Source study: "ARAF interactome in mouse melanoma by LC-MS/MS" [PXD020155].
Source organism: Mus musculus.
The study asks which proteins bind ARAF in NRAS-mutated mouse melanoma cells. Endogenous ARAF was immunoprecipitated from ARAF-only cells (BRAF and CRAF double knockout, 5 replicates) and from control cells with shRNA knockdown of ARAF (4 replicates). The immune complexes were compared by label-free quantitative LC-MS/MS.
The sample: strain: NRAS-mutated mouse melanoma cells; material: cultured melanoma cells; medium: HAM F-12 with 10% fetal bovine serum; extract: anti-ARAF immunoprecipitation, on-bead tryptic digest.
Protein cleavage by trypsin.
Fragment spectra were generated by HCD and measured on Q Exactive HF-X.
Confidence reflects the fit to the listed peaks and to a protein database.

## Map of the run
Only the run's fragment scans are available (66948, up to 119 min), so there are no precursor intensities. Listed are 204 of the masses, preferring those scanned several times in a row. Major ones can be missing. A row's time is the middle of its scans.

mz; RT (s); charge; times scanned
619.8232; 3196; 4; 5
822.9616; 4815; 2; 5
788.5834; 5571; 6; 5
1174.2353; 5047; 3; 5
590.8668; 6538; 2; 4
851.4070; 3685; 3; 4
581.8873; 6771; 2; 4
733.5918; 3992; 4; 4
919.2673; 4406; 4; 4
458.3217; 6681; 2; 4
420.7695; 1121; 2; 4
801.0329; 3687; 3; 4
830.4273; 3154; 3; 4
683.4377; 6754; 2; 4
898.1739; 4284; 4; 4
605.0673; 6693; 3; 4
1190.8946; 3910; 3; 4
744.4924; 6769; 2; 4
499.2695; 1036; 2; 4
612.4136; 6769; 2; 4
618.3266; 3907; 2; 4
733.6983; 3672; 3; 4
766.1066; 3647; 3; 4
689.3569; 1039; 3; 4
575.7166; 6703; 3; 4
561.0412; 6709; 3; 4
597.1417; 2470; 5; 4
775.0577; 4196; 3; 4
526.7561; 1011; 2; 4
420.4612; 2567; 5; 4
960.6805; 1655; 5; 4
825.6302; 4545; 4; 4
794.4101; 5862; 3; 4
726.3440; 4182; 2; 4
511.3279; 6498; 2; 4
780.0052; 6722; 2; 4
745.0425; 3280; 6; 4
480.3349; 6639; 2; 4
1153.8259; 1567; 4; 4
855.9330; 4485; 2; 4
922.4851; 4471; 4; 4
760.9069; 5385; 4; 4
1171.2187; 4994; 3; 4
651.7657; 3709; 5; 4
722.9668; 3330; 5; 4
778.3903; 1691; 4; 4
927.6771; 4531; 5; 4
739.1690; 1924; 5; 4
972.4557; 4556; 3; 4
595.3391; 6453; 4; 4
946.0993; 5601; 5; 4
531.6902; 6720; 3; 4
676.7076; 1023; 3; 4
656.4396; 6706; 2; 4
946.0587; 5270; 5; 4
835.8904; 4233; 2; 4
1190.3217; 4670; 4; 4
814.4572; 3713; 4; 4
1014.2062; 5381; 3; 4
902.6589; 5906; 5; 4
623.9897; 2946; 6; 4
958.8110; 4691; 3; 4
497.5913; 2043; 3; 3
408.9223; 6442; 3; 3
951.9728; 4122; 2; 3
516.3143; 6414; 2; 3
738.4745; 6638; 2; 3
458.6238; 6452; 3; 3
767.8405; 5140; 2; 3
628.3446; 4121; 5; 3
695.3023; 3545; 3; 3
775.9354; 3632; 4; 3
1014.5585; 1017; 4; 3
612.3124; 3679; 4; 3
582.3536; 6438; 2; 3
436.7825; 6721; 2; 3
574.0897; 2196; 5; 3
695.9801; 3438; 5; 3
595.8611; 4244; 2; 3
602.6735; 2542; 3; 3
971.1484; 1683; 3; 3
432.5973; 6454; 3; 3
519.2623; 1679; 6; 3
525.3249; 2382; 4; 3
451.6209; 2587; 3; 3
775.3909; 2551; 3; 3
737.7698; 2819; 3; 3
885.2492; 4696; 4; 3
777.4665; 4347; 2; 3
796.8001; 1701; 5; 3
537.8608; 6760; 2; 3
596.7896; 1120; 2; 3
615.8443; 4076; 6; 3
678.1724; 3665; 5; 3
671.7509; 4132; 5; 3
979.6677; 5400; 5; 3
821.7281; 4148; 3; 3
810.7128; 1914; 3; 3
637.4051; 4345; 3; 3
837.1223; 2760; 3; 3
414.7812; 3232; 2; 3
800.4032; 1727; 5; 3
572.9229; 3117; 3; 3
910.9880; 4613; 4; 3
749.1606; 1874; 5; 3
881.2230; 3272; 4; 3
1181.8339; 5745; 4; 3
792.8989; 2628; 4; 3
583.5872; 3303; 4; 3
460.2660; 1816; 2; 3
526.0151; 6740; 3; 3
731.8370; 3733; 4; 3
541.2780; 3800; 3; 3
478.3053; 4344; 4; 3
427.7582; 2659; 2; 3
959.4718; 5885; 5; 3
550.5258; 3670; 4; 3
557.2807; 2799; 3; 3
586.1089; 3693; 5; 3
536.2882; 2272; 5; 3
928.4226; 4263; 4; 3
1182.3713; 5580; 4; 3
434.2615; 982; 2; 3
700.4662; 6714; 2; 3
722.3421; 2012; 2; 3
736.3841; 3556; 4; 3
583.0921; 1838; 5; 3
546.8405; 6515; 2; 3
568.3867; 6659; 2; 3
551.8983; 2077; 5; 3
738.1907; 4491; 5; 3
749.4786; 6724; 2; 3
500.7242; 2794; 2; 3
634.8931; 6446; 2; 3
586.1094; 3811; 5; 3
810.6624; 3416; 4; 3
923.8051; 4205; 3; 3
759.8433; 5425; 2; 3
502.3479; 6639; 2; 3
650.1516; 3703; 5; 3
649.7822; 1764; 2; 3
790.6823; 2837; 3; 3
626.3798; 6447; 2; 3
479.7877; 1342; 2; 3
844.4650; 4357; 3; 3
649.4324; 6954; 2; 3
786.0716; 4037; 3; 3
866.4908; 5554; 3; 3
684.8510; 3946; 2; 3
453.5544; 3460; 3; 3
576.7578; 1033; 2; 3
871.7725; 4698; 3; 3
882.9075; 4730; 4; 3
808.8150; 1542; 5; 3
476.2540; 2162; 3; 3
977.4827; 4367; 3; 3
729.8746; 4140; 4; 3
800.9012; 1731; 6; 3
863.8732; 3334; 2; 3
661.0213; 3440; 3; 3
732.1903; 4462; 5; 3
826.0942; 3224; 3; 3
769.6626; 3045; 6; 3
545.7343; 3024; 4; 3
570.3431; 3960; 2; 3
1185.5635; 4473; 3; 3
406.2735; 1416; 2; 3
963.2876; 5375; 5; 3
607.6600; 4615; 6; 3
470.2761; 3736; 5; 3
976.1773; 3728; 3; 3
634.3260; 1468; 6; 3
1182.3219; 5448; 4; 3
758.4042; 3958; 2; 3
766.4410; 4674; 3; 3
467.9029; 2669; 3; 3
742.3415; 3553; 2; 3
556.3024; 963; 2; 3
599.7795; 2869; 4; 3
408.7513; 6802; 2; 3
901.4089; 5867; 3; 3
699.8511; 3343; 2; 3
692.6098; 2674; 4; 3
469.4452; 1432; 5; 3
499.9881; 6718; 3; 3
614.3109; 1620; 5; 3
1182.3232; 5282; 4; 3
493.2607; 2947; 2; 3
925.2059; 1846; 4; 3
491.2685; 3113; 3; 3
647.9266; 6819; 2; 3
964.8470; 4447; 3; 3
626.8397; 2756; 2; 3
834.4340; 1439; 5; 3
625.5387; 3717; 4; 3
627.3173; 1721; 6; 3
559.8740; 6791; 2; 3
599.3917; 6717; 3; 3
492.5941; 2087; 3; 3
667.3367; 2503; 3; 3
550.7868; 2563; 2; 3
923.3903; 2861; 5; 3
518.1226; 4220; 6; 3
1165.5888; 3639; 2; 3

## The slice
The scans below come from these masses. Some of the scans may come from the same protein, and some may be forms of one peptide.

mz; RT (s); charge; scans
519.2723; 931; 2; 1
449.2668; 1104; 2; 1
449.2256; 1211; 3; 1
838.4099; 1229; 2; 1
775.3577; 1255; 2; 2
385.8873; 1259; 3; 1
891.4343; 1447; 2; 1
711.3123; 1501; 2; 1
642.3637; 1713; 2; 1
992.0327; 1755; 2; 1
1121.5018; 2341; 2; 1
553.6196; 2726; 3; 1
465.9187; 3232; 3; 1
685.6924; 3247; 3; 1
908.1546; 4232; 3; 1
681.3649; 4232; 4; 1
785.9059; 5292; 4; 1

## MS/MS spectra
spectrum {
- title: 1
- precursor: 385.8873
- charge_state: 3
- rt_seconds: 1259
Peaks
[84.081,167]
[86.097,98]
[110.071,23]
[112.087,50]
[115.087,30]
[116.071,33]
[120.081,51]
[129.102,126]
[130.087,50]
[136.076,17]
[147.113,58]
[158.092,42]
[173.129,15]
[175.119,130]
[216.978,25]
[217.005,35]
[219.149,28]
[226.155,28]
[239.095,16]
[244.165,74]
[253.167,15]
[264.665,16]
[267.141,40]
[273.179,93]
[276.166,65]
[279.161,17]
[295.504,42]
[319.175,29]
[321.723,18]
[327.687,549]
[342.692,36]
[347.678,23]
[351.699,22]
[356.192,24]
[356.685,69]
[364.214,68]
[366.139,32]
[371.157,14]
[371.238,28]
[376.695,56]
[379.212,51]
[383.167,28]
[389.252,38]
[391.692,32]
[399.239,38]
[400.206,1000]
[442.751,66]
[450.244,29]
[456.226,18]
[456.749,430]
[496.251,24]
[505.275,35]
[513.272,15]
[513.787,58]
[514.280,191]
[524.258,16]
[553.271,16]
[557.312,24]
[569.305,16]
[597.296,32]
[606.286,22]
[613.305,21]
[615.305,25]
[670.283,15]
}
Possible sequences:
1) LREERDLPK: 0.99
Source protein: E3 ubiquitin-protein ligase RBBP6 (Rbbp6, P97868)
Fragment assignments: 400.206: b6^2; 456.749: b7^2; 84.081: imm K-17; 129.102: y1-18; 86.097: imm L/I; 244.165: y2; 147.113: y1; 379.212: y6^2; 130.087: y1-17; 112.087: imm R-17; 399.239: b3; 342.692: b5^2; 505.275: b8^2; 391.692: b6-17^2; 226.155: y2-18; 371.238: a3; 513.272: y8-17^2; 253.167: b2-17

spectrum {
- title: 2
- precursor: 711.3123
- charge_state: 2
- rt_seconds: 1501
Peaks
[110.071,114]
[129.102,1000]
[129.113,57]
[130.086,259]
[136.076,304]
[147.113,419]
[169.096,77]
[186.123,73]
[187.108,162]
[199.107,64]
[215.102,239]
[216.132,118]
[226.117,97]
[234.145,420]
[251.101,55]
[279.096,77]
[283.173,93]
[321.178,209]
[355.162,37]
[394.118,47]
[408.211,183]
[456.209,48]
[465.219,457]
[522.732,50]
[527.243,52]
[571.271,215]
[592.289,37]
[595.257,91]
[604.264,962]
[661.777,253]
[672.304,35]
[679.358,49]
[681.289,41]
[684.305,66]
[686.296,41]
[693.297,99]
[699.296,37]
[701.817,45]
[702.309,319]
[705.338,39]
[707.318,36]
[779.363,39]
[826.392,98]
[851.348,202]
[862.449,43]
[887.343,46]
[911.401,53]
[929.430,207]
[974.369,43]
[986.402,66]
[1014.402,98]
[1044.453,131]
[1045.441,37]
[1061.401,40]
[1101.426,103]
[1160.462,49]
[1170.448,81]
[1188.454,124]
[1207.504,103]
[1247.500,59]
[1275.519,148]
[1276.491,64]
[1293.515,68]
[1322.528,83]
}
Possible sequences:
1) VDYDSRDYSSSK: 0.99
Source protein: E3 ubiquitin-protein ligase RBBP6 (Rbbp6, P97868)
Fragment assignments: 129.102: y1-18; 604.264: y10^2; 465.219: y8^2; 234.145: y2; 147.113: y1; 702.309: parent-18^2; 136.076: imm Y; 130.086: y1-17; 661.777: y11^2; 215.102: b2; 571.271: y5; 321.178: y3; 929.430: y8; 851.348: b7; 408.211: y4; 187.108: a2; 1275.519: b11; 1044.453: y9; 216.132: y2-18; 1207.504: y10; 1014.402: b8; 595.257: y10-18^2; 279.096: int(DY); 129.113: imm R; 251.101: int(YS); 522.732: y9^2; 456.209: y8-18^2; 686.296: y6

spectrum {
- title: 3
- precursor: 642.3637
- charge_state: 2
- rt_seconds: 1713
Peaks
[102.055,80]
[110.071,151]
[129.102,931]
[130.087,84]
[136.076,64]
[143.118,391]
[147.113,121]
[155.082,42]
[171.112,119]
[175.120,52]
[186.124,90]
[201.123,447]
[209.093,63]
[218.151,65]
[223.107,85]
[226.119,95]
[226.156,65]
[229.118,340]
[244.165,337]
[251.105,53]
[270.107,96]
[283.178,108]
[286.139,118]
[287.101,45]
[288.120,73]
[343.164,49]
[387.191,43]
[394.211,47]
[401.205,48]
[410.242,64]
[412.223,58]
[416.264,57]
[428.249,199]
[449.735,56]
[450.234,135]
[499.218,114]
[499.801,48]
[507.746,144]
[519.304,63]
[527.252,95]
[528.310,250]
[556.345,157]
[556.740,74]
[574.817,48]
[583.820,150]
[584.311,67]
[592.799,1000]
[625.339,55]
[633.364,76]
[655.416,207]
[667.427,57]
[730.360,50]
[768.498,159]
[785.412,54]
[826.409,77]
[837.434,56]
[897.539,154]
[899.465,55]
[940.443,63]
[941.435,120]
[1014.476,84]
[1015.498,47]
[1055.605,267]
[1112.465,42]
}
Possible sequences:
1) VEGTEIVKPSPK: 0.99
Source protein: E3 ubiquitin-protein ligase RBBP6 (Rbbp6, P97868)
Fragment assignments: 129.102: y1-18; 201.123: a2; 229.118: b2; 244.165: y2; 1055.605: y10; 528.310: y10^2; 655.416: y6; 428.249: y4; 768.498: y7; 556.345: y5; 897.539: y8; 583.820: y11-18^2; 147.113: y1; 286.139: b3; 270.107: int(EGT-18); 130.087: y1-17; 102.055: imm E; 633.364: parent-18^2; 288.120: int(EGT); 584.311: y11-17^2; 226.156: y2-18; 410.242: y4-18; 519.304: y10-18^2; 401.205: int(GTEI); 499.801: y9^2; 387.191: b4

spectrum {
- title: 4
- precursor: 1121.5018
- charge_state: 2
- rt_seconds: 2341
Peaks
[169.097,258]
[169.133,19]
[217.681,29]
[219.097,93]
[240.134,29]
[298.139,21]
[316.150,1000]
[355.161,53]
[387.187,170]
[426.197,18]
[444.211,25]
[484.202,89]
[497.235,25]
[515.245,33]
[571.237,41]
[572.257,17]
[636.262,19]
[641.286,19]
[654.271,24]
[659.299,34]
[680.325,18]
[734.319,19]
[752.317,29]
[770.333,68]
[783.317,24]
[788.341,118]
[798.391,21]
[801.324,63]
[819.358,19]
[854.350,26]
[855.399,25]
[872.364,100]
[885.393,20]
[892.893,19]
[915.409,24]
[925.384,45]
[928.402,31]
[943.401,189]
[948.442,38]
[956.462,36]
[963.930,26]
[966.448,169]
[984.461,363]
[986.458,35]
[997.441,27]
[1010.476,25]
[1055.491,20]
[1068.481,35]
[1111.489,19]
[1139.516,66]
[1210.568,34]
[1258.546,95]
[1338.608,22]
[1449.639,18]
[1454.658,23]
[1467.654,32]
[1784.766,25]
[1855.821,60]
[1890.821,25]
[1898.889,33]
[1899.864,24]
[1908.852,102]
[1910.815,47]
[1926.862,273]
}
Possible sequences:
1) EGKEAGSEPVPEQESTEAAPAE: 0.99
Source protein: Pre-mRNA 3'-end-processing factor FIP1 (Fip1l1, Q9D824)
Fragment assignments: 316.150: y3; 984.461: b10; 1926.862: b19; 169.097: int(AP); 387.187: y4; 966.448: b10-18; 788.341: b8; 1908.852: b19-18; 1258.546: y12; 219.097: y2; 484.202: int(PEQE); 770.333: b8-18; 1855.821: b18; 355.161: int(PEQ); 1910.815: y19-17; 571.237: int(PEQES); 956.462: a10; 1210.568: b12; 659.299: b7; 515.245: b5; 1467.654: b14; 928.402: b18^2; 240.134: int(AAP); 963.930: b19^2; 1784.766: b17; 444.211: b4; 497.235: b5-18; 1454.658: y14; 1338.608: b13; 298.139: b3-17; 885.393: b9; 892.893: b17^2; 819.358: b16-18^2; 641.286: b7-18; 1449.639: b14-18; 680.325: int(PVPEQE); 426.197: b4-18

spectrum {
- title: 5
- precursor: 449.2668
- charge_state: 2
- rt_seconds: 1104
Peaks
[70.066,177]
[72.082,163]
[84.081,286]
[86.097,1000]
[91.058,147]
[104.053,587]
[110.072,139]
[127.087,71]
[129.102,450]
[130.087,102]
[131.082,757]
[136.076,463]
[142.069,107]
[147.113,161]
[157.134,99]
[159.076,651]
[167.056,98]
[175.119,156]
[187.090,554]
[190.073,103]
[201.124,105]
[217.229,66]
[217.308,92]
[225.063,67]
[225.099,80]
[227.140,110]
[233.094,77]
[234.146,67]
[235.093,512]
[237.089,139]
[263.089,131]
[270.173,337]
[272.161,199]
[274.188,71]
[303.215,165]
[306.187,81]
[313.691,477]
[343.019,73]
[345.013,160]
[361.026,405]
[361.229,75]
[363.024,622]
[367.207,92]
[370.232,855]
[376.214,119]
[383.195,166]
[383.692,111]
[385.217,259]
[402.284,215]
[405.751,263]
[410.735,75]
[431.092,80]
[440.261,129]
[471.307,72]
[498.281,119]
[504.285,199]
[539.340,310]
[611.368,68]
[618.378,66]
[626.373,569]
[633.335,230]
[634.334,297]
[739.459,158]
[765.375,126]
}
Possible sequences:
1) SALSHVRK: 0.99
Source protein: Protein LSM12 (Lsm12, Q9D0R8)
Fragment assignments: 86.097: imm L/I; 370.232: y6^2; 131.082: a2; 159.076: b2; 626.373: y5; 313.691: y5^2; 129.102: y1-18; 270.173: y4^2; 539.340: y4; 84.081: imm K-17; 405.751: y7^2; 402.284: y3; 272.161: b3; 303.215: y2; 72.082: imm V; 147.113: y1; 739.459: y6; 110.072: imm H; 440.261: parent-18^2; 376.214: b7^2; 201.124: int(LS); 130.087: y1-17; 367.207: b7-18^2; 225.099: int(SH); 361.229: y6-18^2

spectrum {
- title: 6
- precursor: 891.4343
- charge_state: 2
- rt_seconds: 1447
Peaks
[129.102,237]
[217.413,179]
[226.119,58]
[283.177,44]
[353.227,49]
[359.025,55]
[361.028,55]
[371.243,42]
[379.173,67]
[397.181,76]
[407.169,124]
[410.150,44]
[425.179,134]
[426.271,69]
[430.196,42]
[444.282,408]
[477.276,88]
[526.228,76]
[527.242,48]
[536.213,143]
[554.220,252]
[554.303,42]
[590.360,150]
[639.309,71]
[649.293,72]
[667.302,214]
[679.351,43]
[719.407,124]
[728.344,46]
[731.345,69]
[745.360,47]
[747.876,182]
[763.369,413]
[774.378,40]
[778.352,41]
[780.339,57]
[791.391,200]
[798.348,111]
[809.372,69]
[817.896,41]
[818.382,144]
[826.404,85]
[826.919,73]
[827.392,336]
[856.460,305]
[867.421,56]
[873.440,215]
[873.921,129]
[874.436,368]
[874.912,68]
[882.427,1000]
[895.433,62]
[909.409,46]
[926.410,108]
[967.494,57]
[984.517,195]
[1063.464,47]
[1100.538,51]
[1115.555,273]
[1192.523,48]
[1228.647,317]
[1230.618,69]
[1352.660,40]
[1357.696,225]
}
Possible sequences:
1) EASHELMQHELRSSK: 0.99
Source protein: E3 ubiquitin-protein ligase RBBP6 (Rbbp6, P97868)
Fragment assignments: 882.427: parent-18^2; 1228.647: y10; 856.460: y7; 1115.555: y9; 554.220: b5; 129.102: y1-18; 1357.696: y11; 667.302: b6; 791.391: y13^2; 984.517: y8; 747.876: y12^2; 590.360: y5; 818.382: b14^2; 536.213: b5-18; 425.179: b4; 719.407: y6; 407.169: b4-18; 798.348: b7; 926.410: b8; 477.276: y4; 397.181: a4; 526.228: a5; 826.919: y14^2; 649.293: b6-18; 639.309: a6; 809.372: b14-18^2; 731.345: b12^2; 967.494: y8-17; 780.339: b7-18; 1192.523: b10; 1063.464: b9; 679.351: y11^2; 817.896: y14-18^2

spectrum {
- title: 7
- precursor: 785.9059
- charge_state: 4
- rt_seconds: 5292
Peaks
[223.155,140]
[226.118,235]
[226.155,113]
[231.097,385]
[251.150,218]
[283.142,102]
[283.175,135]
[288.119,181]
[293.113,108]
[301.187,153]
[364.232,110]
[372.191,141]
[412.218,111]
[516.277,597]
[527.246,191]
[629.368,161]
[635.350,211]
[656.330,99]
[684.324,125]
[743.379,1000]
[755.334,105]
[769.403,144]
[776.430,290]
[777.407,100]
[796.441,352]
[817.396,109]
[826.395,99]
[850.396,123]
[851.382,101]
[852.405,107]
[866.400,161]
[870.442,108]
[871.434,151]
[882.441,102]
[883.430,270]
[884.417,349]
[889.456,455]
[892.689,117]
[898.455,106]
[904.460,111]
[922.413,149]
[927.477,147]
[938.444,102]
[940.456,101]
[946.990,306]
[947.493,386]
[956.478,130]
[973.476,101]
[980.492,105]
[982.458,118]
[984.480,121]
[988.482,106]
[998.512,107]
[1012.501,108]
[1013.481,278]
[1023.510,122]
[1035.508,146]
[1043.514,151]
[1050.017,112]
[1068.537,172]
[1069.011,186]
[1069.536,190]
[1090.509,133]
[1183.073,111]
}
Possible sequences:
1) NVRNDWLDLRVPIWDQDTQFLPGSQK: 0.90
Source protein: WD repeat-containing protein 74 (Wdr74, Q8VCG3)
Fragment assignments: 516.277: y5; 947.493: b15^2 isotope; 796.441: b13^2; 946.990: b15^2; 776.430: y7; 1013.481: b8; 1068.537: b17^2; 629.368: y6; 871.434: y15-18^2; 898.455: b7; 755.334: int(PIWDQD)

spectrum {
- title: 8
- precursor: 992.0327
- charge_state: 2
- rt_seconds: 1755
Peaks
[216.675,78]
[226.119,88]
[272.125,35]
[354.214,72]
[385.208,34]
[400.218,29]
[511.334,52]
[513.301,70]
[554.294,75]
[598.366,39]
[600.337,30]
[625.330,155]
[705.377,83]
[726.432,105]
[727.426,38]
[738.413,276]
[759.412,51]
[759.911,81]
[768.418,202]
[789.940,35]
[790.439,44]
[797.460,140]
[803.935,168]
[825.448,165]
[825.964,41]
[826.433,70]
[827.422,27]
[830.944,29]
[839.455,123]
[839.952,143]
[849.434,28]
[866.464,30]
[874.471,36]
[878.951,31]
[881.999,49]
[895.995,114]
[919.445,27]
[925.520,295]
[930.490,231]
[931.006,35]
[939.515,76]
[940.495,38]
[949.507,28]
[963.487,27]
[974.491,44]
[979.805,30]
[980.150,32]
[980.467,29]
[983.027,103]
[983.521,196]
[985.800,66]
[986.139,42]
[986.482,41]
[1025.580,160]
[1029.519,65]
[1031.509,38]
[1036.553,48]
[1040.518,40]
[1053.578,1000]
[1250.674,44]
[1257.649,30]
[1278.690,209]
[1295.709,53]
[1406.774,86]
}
Possible sequences:
1) ILQRSQAQQPQKEAALSS: 0.99
Source protein: Protein LSM12 (Lsm12, Q9D0R8)
Fragment assignments: 1053.578: b9; 925.520: b8; 930.490: y9; 1278.690: b11; 768.418: b13^2; 983.521: parent-17^2; 803.935: b14^2; 1025.580: a9; 625.330: int(PQKEAA); 839.952: b15^2 isotope; 797.460: b7; 839.455: b15^2; 895.995: b16^2; 726.432: b6; 983.027: parent-18^2; 226.119: int(QP); 1406.774: b12; 705.377: y7; 759.911: b13-17^2; 939.515: b17^2; 554.294: int(PQKEA); 354.214: int(PQK); 511.334: b4; 759.412: b13-18^2; 1036.553: b9-17; 598.366: b5; 931.006: b17-17^2; 272.125: int(EAA); 385.208: int(EAAL); 878.951: y16^2; 1257.649: y12; 830.944: b15-17^2; 400.218: int(KEAA)

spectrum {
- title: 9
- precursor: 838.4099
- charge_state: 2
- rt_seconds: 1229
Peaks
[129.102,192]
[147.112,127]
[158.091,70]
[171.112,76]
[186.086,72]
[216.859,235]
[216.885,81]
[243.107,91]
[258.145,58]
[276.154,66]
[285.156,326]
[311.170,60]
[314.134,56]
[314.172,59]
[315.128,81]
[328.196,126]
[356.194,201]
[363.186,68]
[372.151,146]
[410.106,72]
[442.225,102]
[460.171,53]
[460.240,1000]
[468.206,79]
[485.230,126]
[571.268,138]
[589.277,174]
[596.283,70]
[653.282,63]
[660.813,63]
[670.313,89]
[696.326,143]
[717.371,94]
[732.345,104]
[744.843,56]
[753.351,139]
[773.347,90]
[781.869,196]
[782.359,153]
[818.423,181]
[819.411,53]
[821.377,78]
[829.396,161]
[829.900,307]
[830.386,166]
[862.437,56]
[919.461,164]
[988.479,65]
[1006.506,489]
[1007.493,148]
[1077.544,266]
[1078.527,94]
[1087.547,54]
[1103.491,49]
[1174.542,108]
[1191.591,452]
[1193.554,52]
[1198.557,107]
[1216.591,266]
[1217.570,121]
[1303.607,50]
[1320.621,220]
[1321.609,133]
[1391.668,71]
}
Possible sequences:
1) IGNAENASTTKEPSEK: 0.99
Source protein: E3 ubiquitin-protein ligase RBBP6 (Rbbp6, P97868)
Fragment assignments: 460.240: y4; 1006.506: y9; 1191.591: y11; 285.156: b3; 829.900: parent-17^2; 1077.544: y10; 1216.591: b12; 1320.621: y12; 356.194: b4; 781.869: y15^2; 129.102: y1-18; 818.423: y7; 589.277: y5; 919.461: y8; 829.396: parent-18^2; 372.151: int(GNAE); 696.326: y13^2; 753.351: y14^2; 571.268: y5-18; 147.112: y1; 328.196: a4; 485.230: b5; 1174.542: y11-17; 1198.557: b12-18; 442.225: y4-18; 717.371: y6; 243.107: int(GNA); 773.347: y15-17^2; 670.313: b7; 315.128: int(NAE); 468.206: b5-17; 171.112: b2; 186.086: int(NA); 1391.668: y13; 158.091: int(NA-28); 363.186: y3; 276.154: y2; 988.479: y9-18; 653.282: b7-17; 660.813: y12^2; 258.145: y2-18; 314.134: int(EPS); 744.843: y14-17^2; 1087.547: b11; 1303.607: y12-17

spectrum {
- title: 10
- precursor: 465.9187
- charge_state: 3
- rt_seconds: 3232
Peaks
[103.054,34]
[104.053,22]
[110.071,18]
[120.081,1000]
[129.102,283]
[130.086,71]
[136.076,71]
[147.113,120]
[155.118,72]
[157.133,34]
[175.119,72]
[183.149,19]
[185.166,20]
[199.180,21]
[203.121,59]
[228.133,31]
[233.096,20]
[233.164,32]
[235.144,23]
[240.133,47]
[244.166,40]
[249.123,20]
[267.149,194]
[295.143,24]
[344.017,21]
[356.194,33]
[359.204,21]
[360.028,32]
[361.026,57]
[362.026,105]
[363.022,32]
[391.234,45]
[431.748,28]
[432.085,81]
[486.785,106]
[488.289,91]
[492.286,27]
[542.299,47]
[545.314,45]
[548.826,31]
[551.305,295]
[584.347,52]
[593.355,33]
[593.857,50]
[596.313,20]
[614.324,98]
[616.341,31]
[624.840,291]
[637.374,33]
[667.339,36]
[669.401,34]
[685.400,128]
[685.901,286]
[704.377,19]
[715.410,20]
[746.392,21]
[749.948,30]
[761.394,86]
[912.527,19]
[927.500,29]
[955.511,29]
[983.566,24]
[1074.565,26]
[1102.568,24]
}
Possible sequences:
1) FFETRVAGPPFK: 0.99
Source protein: Mediator of RNA polymerase II transcription subunit 14 (Med14, A2ABV5)
Fragment assignments: 120.081: imm F; 551.305: y10^2; 624.840: y11^2; 129.102: y1-18; 267.149: a2; 147.113: y1; 486.785: y9^2; 488.289: y4; 130.086: y1-17; 542.299: y10-18^2; 391.234: y3; 545.314: y5; 228.133: int(VAG); 616.341: y6; 1074.565: a10; 295.143: b2; 1102.568: b10; 715.410: y7

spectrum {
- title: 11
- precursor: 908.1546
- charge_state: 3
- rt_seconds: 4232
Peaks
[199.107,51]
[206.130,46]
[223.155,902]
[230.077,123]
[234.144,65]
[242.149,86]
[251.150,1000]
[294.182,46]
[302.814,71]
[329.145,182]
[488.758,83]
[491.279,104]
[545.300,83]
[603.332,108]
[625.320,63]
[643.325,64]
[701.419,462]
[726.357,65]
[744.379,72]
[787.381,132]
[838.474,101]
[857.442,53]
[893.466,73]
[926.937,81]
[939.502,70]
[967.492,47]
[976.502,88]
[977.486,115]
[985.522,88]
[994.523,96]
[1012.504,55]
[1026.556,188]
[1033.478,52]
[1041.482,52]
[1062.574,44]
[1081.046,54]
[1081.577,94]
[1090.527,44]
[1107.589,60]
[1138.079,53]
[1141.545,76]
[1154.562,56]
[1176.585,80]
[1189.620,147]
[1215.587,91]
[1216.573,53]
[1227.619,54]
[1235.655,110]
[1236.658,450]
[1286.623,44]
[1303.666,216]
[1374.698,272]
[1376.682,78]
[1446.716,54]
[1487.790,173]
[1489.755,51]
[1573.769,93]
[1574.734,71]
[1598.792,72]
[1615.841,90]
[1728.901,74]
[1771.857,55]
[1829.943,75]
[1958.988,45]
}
Possible sequences:
1) HLPTITTETLQLANYSTHPIGSLSK: 0.99
Source protein: Mediator of RNA polymerase II transcription subunit 14 (Med14, A2ABV5)
Fragment assignments: 251.150: b2; 223.155: a2; 701.419: y7; 1236.658: y23^2; 1374.698: y13; 1303.666: y12; 1026.556: y10; 1487.790: y14; 1189.620: y11; 1235.655: b11; 491.279: y5; 838.474: y8; 994.523: b9; 1615.841: y15; 976.502: b9-18; 242.149: int(LQ); 545.300: b10-18^2; 488.758: b9-18^2; 1829.943: y17; 1728.901: y16; 893.466: b8; 1598.792: y15-17; 234.144: y2; 643.325: y12-18^2; 1107.589: b10; 1081.046: y20^2; 199.107: int(PT); 1958.988: y18; 1286.623: y12-17

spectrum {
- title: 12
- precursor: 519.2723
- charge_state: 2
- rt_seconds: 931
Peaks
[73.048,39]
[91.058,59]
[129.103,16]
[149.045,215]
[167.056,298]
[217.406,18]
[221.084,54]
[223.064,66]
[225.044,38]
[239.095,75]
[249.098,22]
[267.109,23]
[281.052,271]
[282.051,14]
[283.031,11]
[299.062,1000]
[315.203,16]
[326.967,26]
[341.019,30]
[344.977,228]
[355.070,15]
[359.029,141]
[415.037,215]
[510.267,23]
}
Possible sequences:
1) EHQEAKPAK: 0.90
Source protein: E3 ubiquitin-protein ligase RBBP6 (Rbbp6, P97868)
Fragment assignments: 267.109: b2; 510.267: parent-18^2; 249.098: b2-18; 129.103: y1-18; 315.203: y3

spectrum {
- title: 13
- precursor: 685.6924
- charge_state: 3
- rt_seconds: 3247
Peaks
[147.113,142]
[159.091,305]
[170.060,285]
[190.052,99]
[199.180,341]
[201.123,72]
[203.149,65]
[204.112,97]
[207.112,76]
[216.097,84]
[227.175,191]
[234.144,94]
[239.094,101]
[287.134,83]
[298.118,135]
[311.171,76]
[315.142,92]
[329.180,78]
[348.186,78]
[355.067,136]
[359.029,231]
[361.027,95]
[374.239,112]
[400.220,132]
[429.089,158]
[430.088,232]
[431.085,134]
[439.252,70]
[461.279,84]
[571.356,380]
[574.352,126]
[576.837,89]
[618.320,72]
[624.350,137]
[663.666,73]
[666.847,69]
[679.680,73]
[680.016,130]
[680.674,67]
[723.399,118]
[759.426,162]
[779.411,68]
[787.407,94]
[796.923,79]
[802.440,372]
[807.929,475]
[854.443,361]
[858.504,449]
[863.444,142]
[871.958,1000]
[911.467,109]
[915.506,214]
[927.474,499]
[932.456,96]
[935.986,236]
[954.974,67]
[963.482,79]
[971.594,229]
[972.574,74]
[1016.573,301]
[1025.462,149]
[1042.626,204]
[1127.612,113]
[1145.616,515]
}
Possible sequences:
1) SRGVVAIRDGAYSLFDNSK: 0.90
Source protein: Mediator of RNA polymerase II transcription subunit 14 (Med14, A2ABV5)
Fragment assignments: 854.443: b16^2; 147.113: y1; 680.016: parent-17^3; 723.399: b14^2; 911.467: b17^2; 234.144: y2; 796.923: b15^2; 348.186: y3; 679.680: parent-18^3; 666.847: b13^2; 954.974: b18^2
Another precursor seems to contribute: LSQALGNITVVQK (2+), giving 201.123: b2; 329.180: b3; 374.239: y3; 400.220: b4; 574.352: y5; 858.504: y8; 1042.626: y10

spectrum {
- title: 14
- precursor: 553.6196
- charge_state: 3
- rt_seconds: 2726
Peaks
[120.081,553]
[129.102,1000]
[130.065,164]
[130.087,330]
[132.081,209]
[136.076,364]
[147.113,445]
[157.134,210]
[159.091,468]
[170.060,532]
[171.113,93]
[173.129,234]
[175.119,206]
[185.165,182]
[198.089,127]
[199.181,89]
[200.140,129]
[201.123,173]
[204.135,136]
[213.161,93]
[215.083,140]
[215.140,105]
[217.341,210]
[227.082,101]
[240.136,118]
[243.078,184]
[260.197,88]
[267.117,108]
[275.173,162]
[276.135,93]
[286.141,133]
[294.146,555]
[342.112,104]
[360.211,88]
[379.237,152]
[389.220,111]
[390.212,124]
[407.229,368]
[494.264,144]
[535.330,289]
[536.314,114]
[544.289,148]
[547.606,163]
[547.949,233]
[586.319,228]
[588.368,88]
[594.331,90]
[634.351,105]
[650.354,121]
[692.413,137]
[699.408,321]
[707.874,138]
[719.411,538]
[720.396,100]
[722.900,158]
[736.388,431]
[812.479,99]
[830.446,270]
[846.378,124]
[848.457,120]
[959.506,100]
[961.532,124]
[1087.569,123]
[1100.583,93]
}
Possible sequences:
1) WGDLVQVERYHAGK isolated at M+1: 0.99
Source protein: Mediator of RNA polymerase II transcription subunit 14 (Med14, A2ABV5)
Fragment assignments: 129.102: y1-18; 159.091: imm W; 147.113: y1; 736.388: y13^2; 136.076: imm Y; 130.087: y1-17; 547.606: parent-17^3; 275.173: y3; 544.289: y9^2; 707.874: y12^2; 204.135: y2; 286.141: int(GDL); 1087.569: y9; 650.354: y11^2; 959.506: y8

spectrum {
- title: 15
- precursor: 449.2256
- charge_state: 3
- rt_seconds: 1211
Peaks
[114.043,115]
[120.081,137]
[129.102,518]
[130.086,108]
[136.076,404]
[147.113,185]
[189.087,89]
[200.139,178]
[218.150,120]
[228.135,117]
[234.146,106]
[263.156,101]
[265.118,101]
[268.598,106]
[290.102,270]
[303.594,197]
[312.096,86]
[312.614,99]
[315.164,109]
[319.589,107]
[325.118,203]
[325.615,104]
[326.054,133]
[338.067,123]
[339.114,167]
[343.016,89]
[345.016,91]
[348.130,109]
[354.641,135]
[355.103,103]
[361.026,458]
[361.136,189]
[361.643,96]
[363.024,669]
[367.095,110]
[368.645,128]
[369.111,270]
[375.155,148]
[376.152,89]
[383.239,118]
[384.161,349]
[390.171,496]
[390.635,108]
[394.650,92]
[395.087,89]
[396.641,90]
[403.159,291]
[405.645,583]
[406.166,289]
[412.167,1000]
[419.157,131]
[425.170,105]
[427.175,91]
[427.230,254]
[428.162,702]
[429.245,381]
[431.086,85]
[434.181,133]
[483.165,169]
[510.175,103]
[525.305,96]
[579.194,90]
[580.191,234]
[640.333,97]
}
Possible sequences:
1) YEKDVADYKSK: 0.90
Source protein: High mobility group protein B3 (Hmgb3, O54879)
Fragment assignments: 129.102: y1-18; 136.076: imm Y; 147.113: y1; 130.086: y1-17; 234.146: y2; 263.156: y4^2; 265.118: a2; 640.333: y5; 525.305: y4

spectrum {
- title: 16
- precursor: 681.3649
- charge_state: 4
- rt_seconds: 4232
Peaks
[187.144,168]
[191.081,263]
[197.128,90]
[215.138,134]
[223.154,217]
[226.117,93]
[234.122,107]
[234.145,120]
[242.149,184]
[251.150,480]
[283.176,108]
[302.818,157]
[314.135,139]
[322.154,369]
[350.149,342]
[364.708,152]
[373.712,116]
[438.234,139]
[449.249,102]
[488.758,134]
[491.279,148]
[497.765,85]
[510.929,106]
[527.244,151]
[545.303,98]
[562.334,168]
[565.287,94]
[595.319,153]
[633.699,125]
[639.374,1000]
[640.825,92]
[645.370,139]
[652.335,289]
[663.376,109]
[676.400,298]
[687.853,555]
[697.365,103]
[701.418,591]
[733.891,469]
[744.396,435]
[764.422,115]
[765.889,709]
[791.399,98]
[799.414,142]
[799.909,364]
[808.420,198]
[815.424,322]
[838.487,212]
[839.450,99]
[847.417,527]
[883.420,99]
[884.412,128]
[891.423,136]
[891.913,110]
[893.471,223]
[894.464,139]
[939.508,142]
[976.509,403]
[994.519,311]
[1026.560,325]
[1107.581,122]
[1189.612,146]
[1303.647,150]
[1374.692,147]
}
The same neutral mass as scan 11, at another charge and at about the same time. The peaks in common include that scan's y2, y5, y7, y8, y10, y11, y12 and y13.
Possible sequences:
1) HLPTITTETLQLANYSTHPIGSLSK: 0.99
Source protein: Mediator of RNA polymerase II transcription subunit 14 (Med14, A2ABV5)
Fragment assignments: 701.418: y7; 687.853: y13^2; 251.150: b2; 744.396: y14^2; 976.509: b9-18; 799.909: y15-17^2; 1026.560: y10; 994.519: b9; 652.335: y12^2; 893.471: b8; 223.154: a2; 838.487: y8; 808.420: y15^2; 242.149: int(LQ); 562.334: b5; 187.144: int(TI-28); 595.319: y11^2; 1303.647: y12; 491.279: y5; 1374.692: y13; 1189.612: y11; 939.508: y9; 799.414: y15-18^2; 438.234: b8-18^2; 645.370: b6-18; 488.758: b9-18^2; 215.138: int(TI); 1107.581: b20-18^2; 234.145: y2; 373.712: b7-18^2; 764.422: b7; 663.376: b6; 449.249: b4; 545.303: b10-18^2; 197.128: int(TI-18); 497.765: b9^2

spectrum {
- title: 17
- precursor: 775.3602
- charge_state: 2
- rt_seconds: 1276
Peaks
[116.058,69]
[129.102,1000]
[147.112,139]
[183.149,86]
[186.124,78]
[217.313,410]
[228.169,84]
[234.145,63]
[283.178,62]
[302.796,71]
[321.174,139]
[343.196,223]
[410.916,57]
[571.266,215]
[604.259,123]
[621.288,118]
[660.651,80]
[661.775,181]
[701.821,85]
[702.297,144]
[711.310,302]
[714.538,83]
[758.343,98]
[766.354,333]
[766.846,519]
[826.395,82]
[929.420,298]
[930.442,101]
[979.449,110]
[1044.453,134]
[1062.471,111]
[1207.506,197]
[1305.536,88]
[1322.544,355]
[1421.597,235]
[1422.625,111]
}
Relative to scan 2, the neutral mass is about 128.10 Da heavier. Shared peaks include scan 2's y2, y3, y5, y8, y9, y10, y10^2 and y11^2. Shifted by that mass: that scan's b2 to 343.196 (b3 here), b7 to 979.449 (b8 here).
Possible sequences:
1) KVDYDSRDYSSSK: 0.99
Source protein: E3 ubiquitin-protein ligase RBBP6 (Rbbp6, P97868)
Fragment assignments: 129.102: y1-18; 766.846: parent-17^2; 1322.544: y11; 766.354: parent-18^2; 711.310: y12^2; 929.420: y8; 1421.597: y12; 343.196: b3; 571.266: y5; 1207.506: y10; 661.775: y11^2; 702.297: b12^2; 321.174: y3; 147.112: y1; 1044.453: y9; 604.259: y10^2; 621.288: b5; 979.449: b8; 1305.536: y11-17; 228.169: b2; 234.145: y2

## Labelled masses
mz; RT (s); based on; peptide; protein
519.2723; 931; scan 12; EHQEAKPAK; Rbbp6
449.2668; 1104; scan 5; SALSHVRK; Lsm12
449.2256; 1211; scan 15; YEKDVADYKSK; Hmgb3
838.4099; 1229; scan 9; IGNAENASTTKEPSEK; Rbbp6
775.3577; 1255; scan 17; KVDYDSRDYSSSK; Rbbp6
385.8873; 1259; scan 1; LREERDLPK; Rbbp6
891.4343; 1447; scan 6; EASHELMQHELRSSK; Rbbp6
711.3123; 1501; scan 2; VDYDSRDYSSSK; Rbbp6
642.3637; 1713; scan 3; VEGTEIVKPSPK; Rbbp6
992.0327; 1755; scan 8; ILQRSQAQQPQKEAALSS; Lsm12
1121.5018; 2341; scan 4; EGKEAGSEPVPEQESTEAAPAE; Fip1l1
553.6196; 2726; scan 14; WGDLVQVERYHAGK isolated at M+1; Med14
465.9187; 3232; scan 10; FFETRVAGPPFK; Med14
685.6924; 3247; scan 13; SRGVVAIRDGAYSLFDNSK; Med14
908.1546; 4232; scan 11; HLPTITTETLQLANYSTHPIGSLSK; Med14
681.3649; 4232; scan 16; HLPTITTETLQLANYSTHPIGSLSK; Med14
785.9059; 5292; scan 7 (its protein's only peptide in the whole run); NVRNDWLDLRVPIWDQDTQFLPGSQK; Wdr74 (rests on one peptide)

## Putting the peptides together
- Scans 1, 2, 3, 6, 9, 12 and 17: 7 peptides of E3 ubiquitin-protein ligase RBBP6 (Rbbp6, P97868). These scans cover residues 1099-1107, 1170-1181, 1220-1235, 1380-1394, 1475-1487 and 1516-1524 of its 1790 residues.
- Scans 5 and 8: 2 peptides of Protein LSM12 (Lsm12, Q9D0R8). These scans cover residues 157-164 and 178-195 of its 195 residues.
- Scans 10, 11, 13, 14 and 16: 4 peptides of Mediator of RNA polymerase II transcription subunit 14 (Med14, A2ABV5). These scans cover residues 326-339, 517-541, 936-954 and 1289-1300 of its 1459 residues.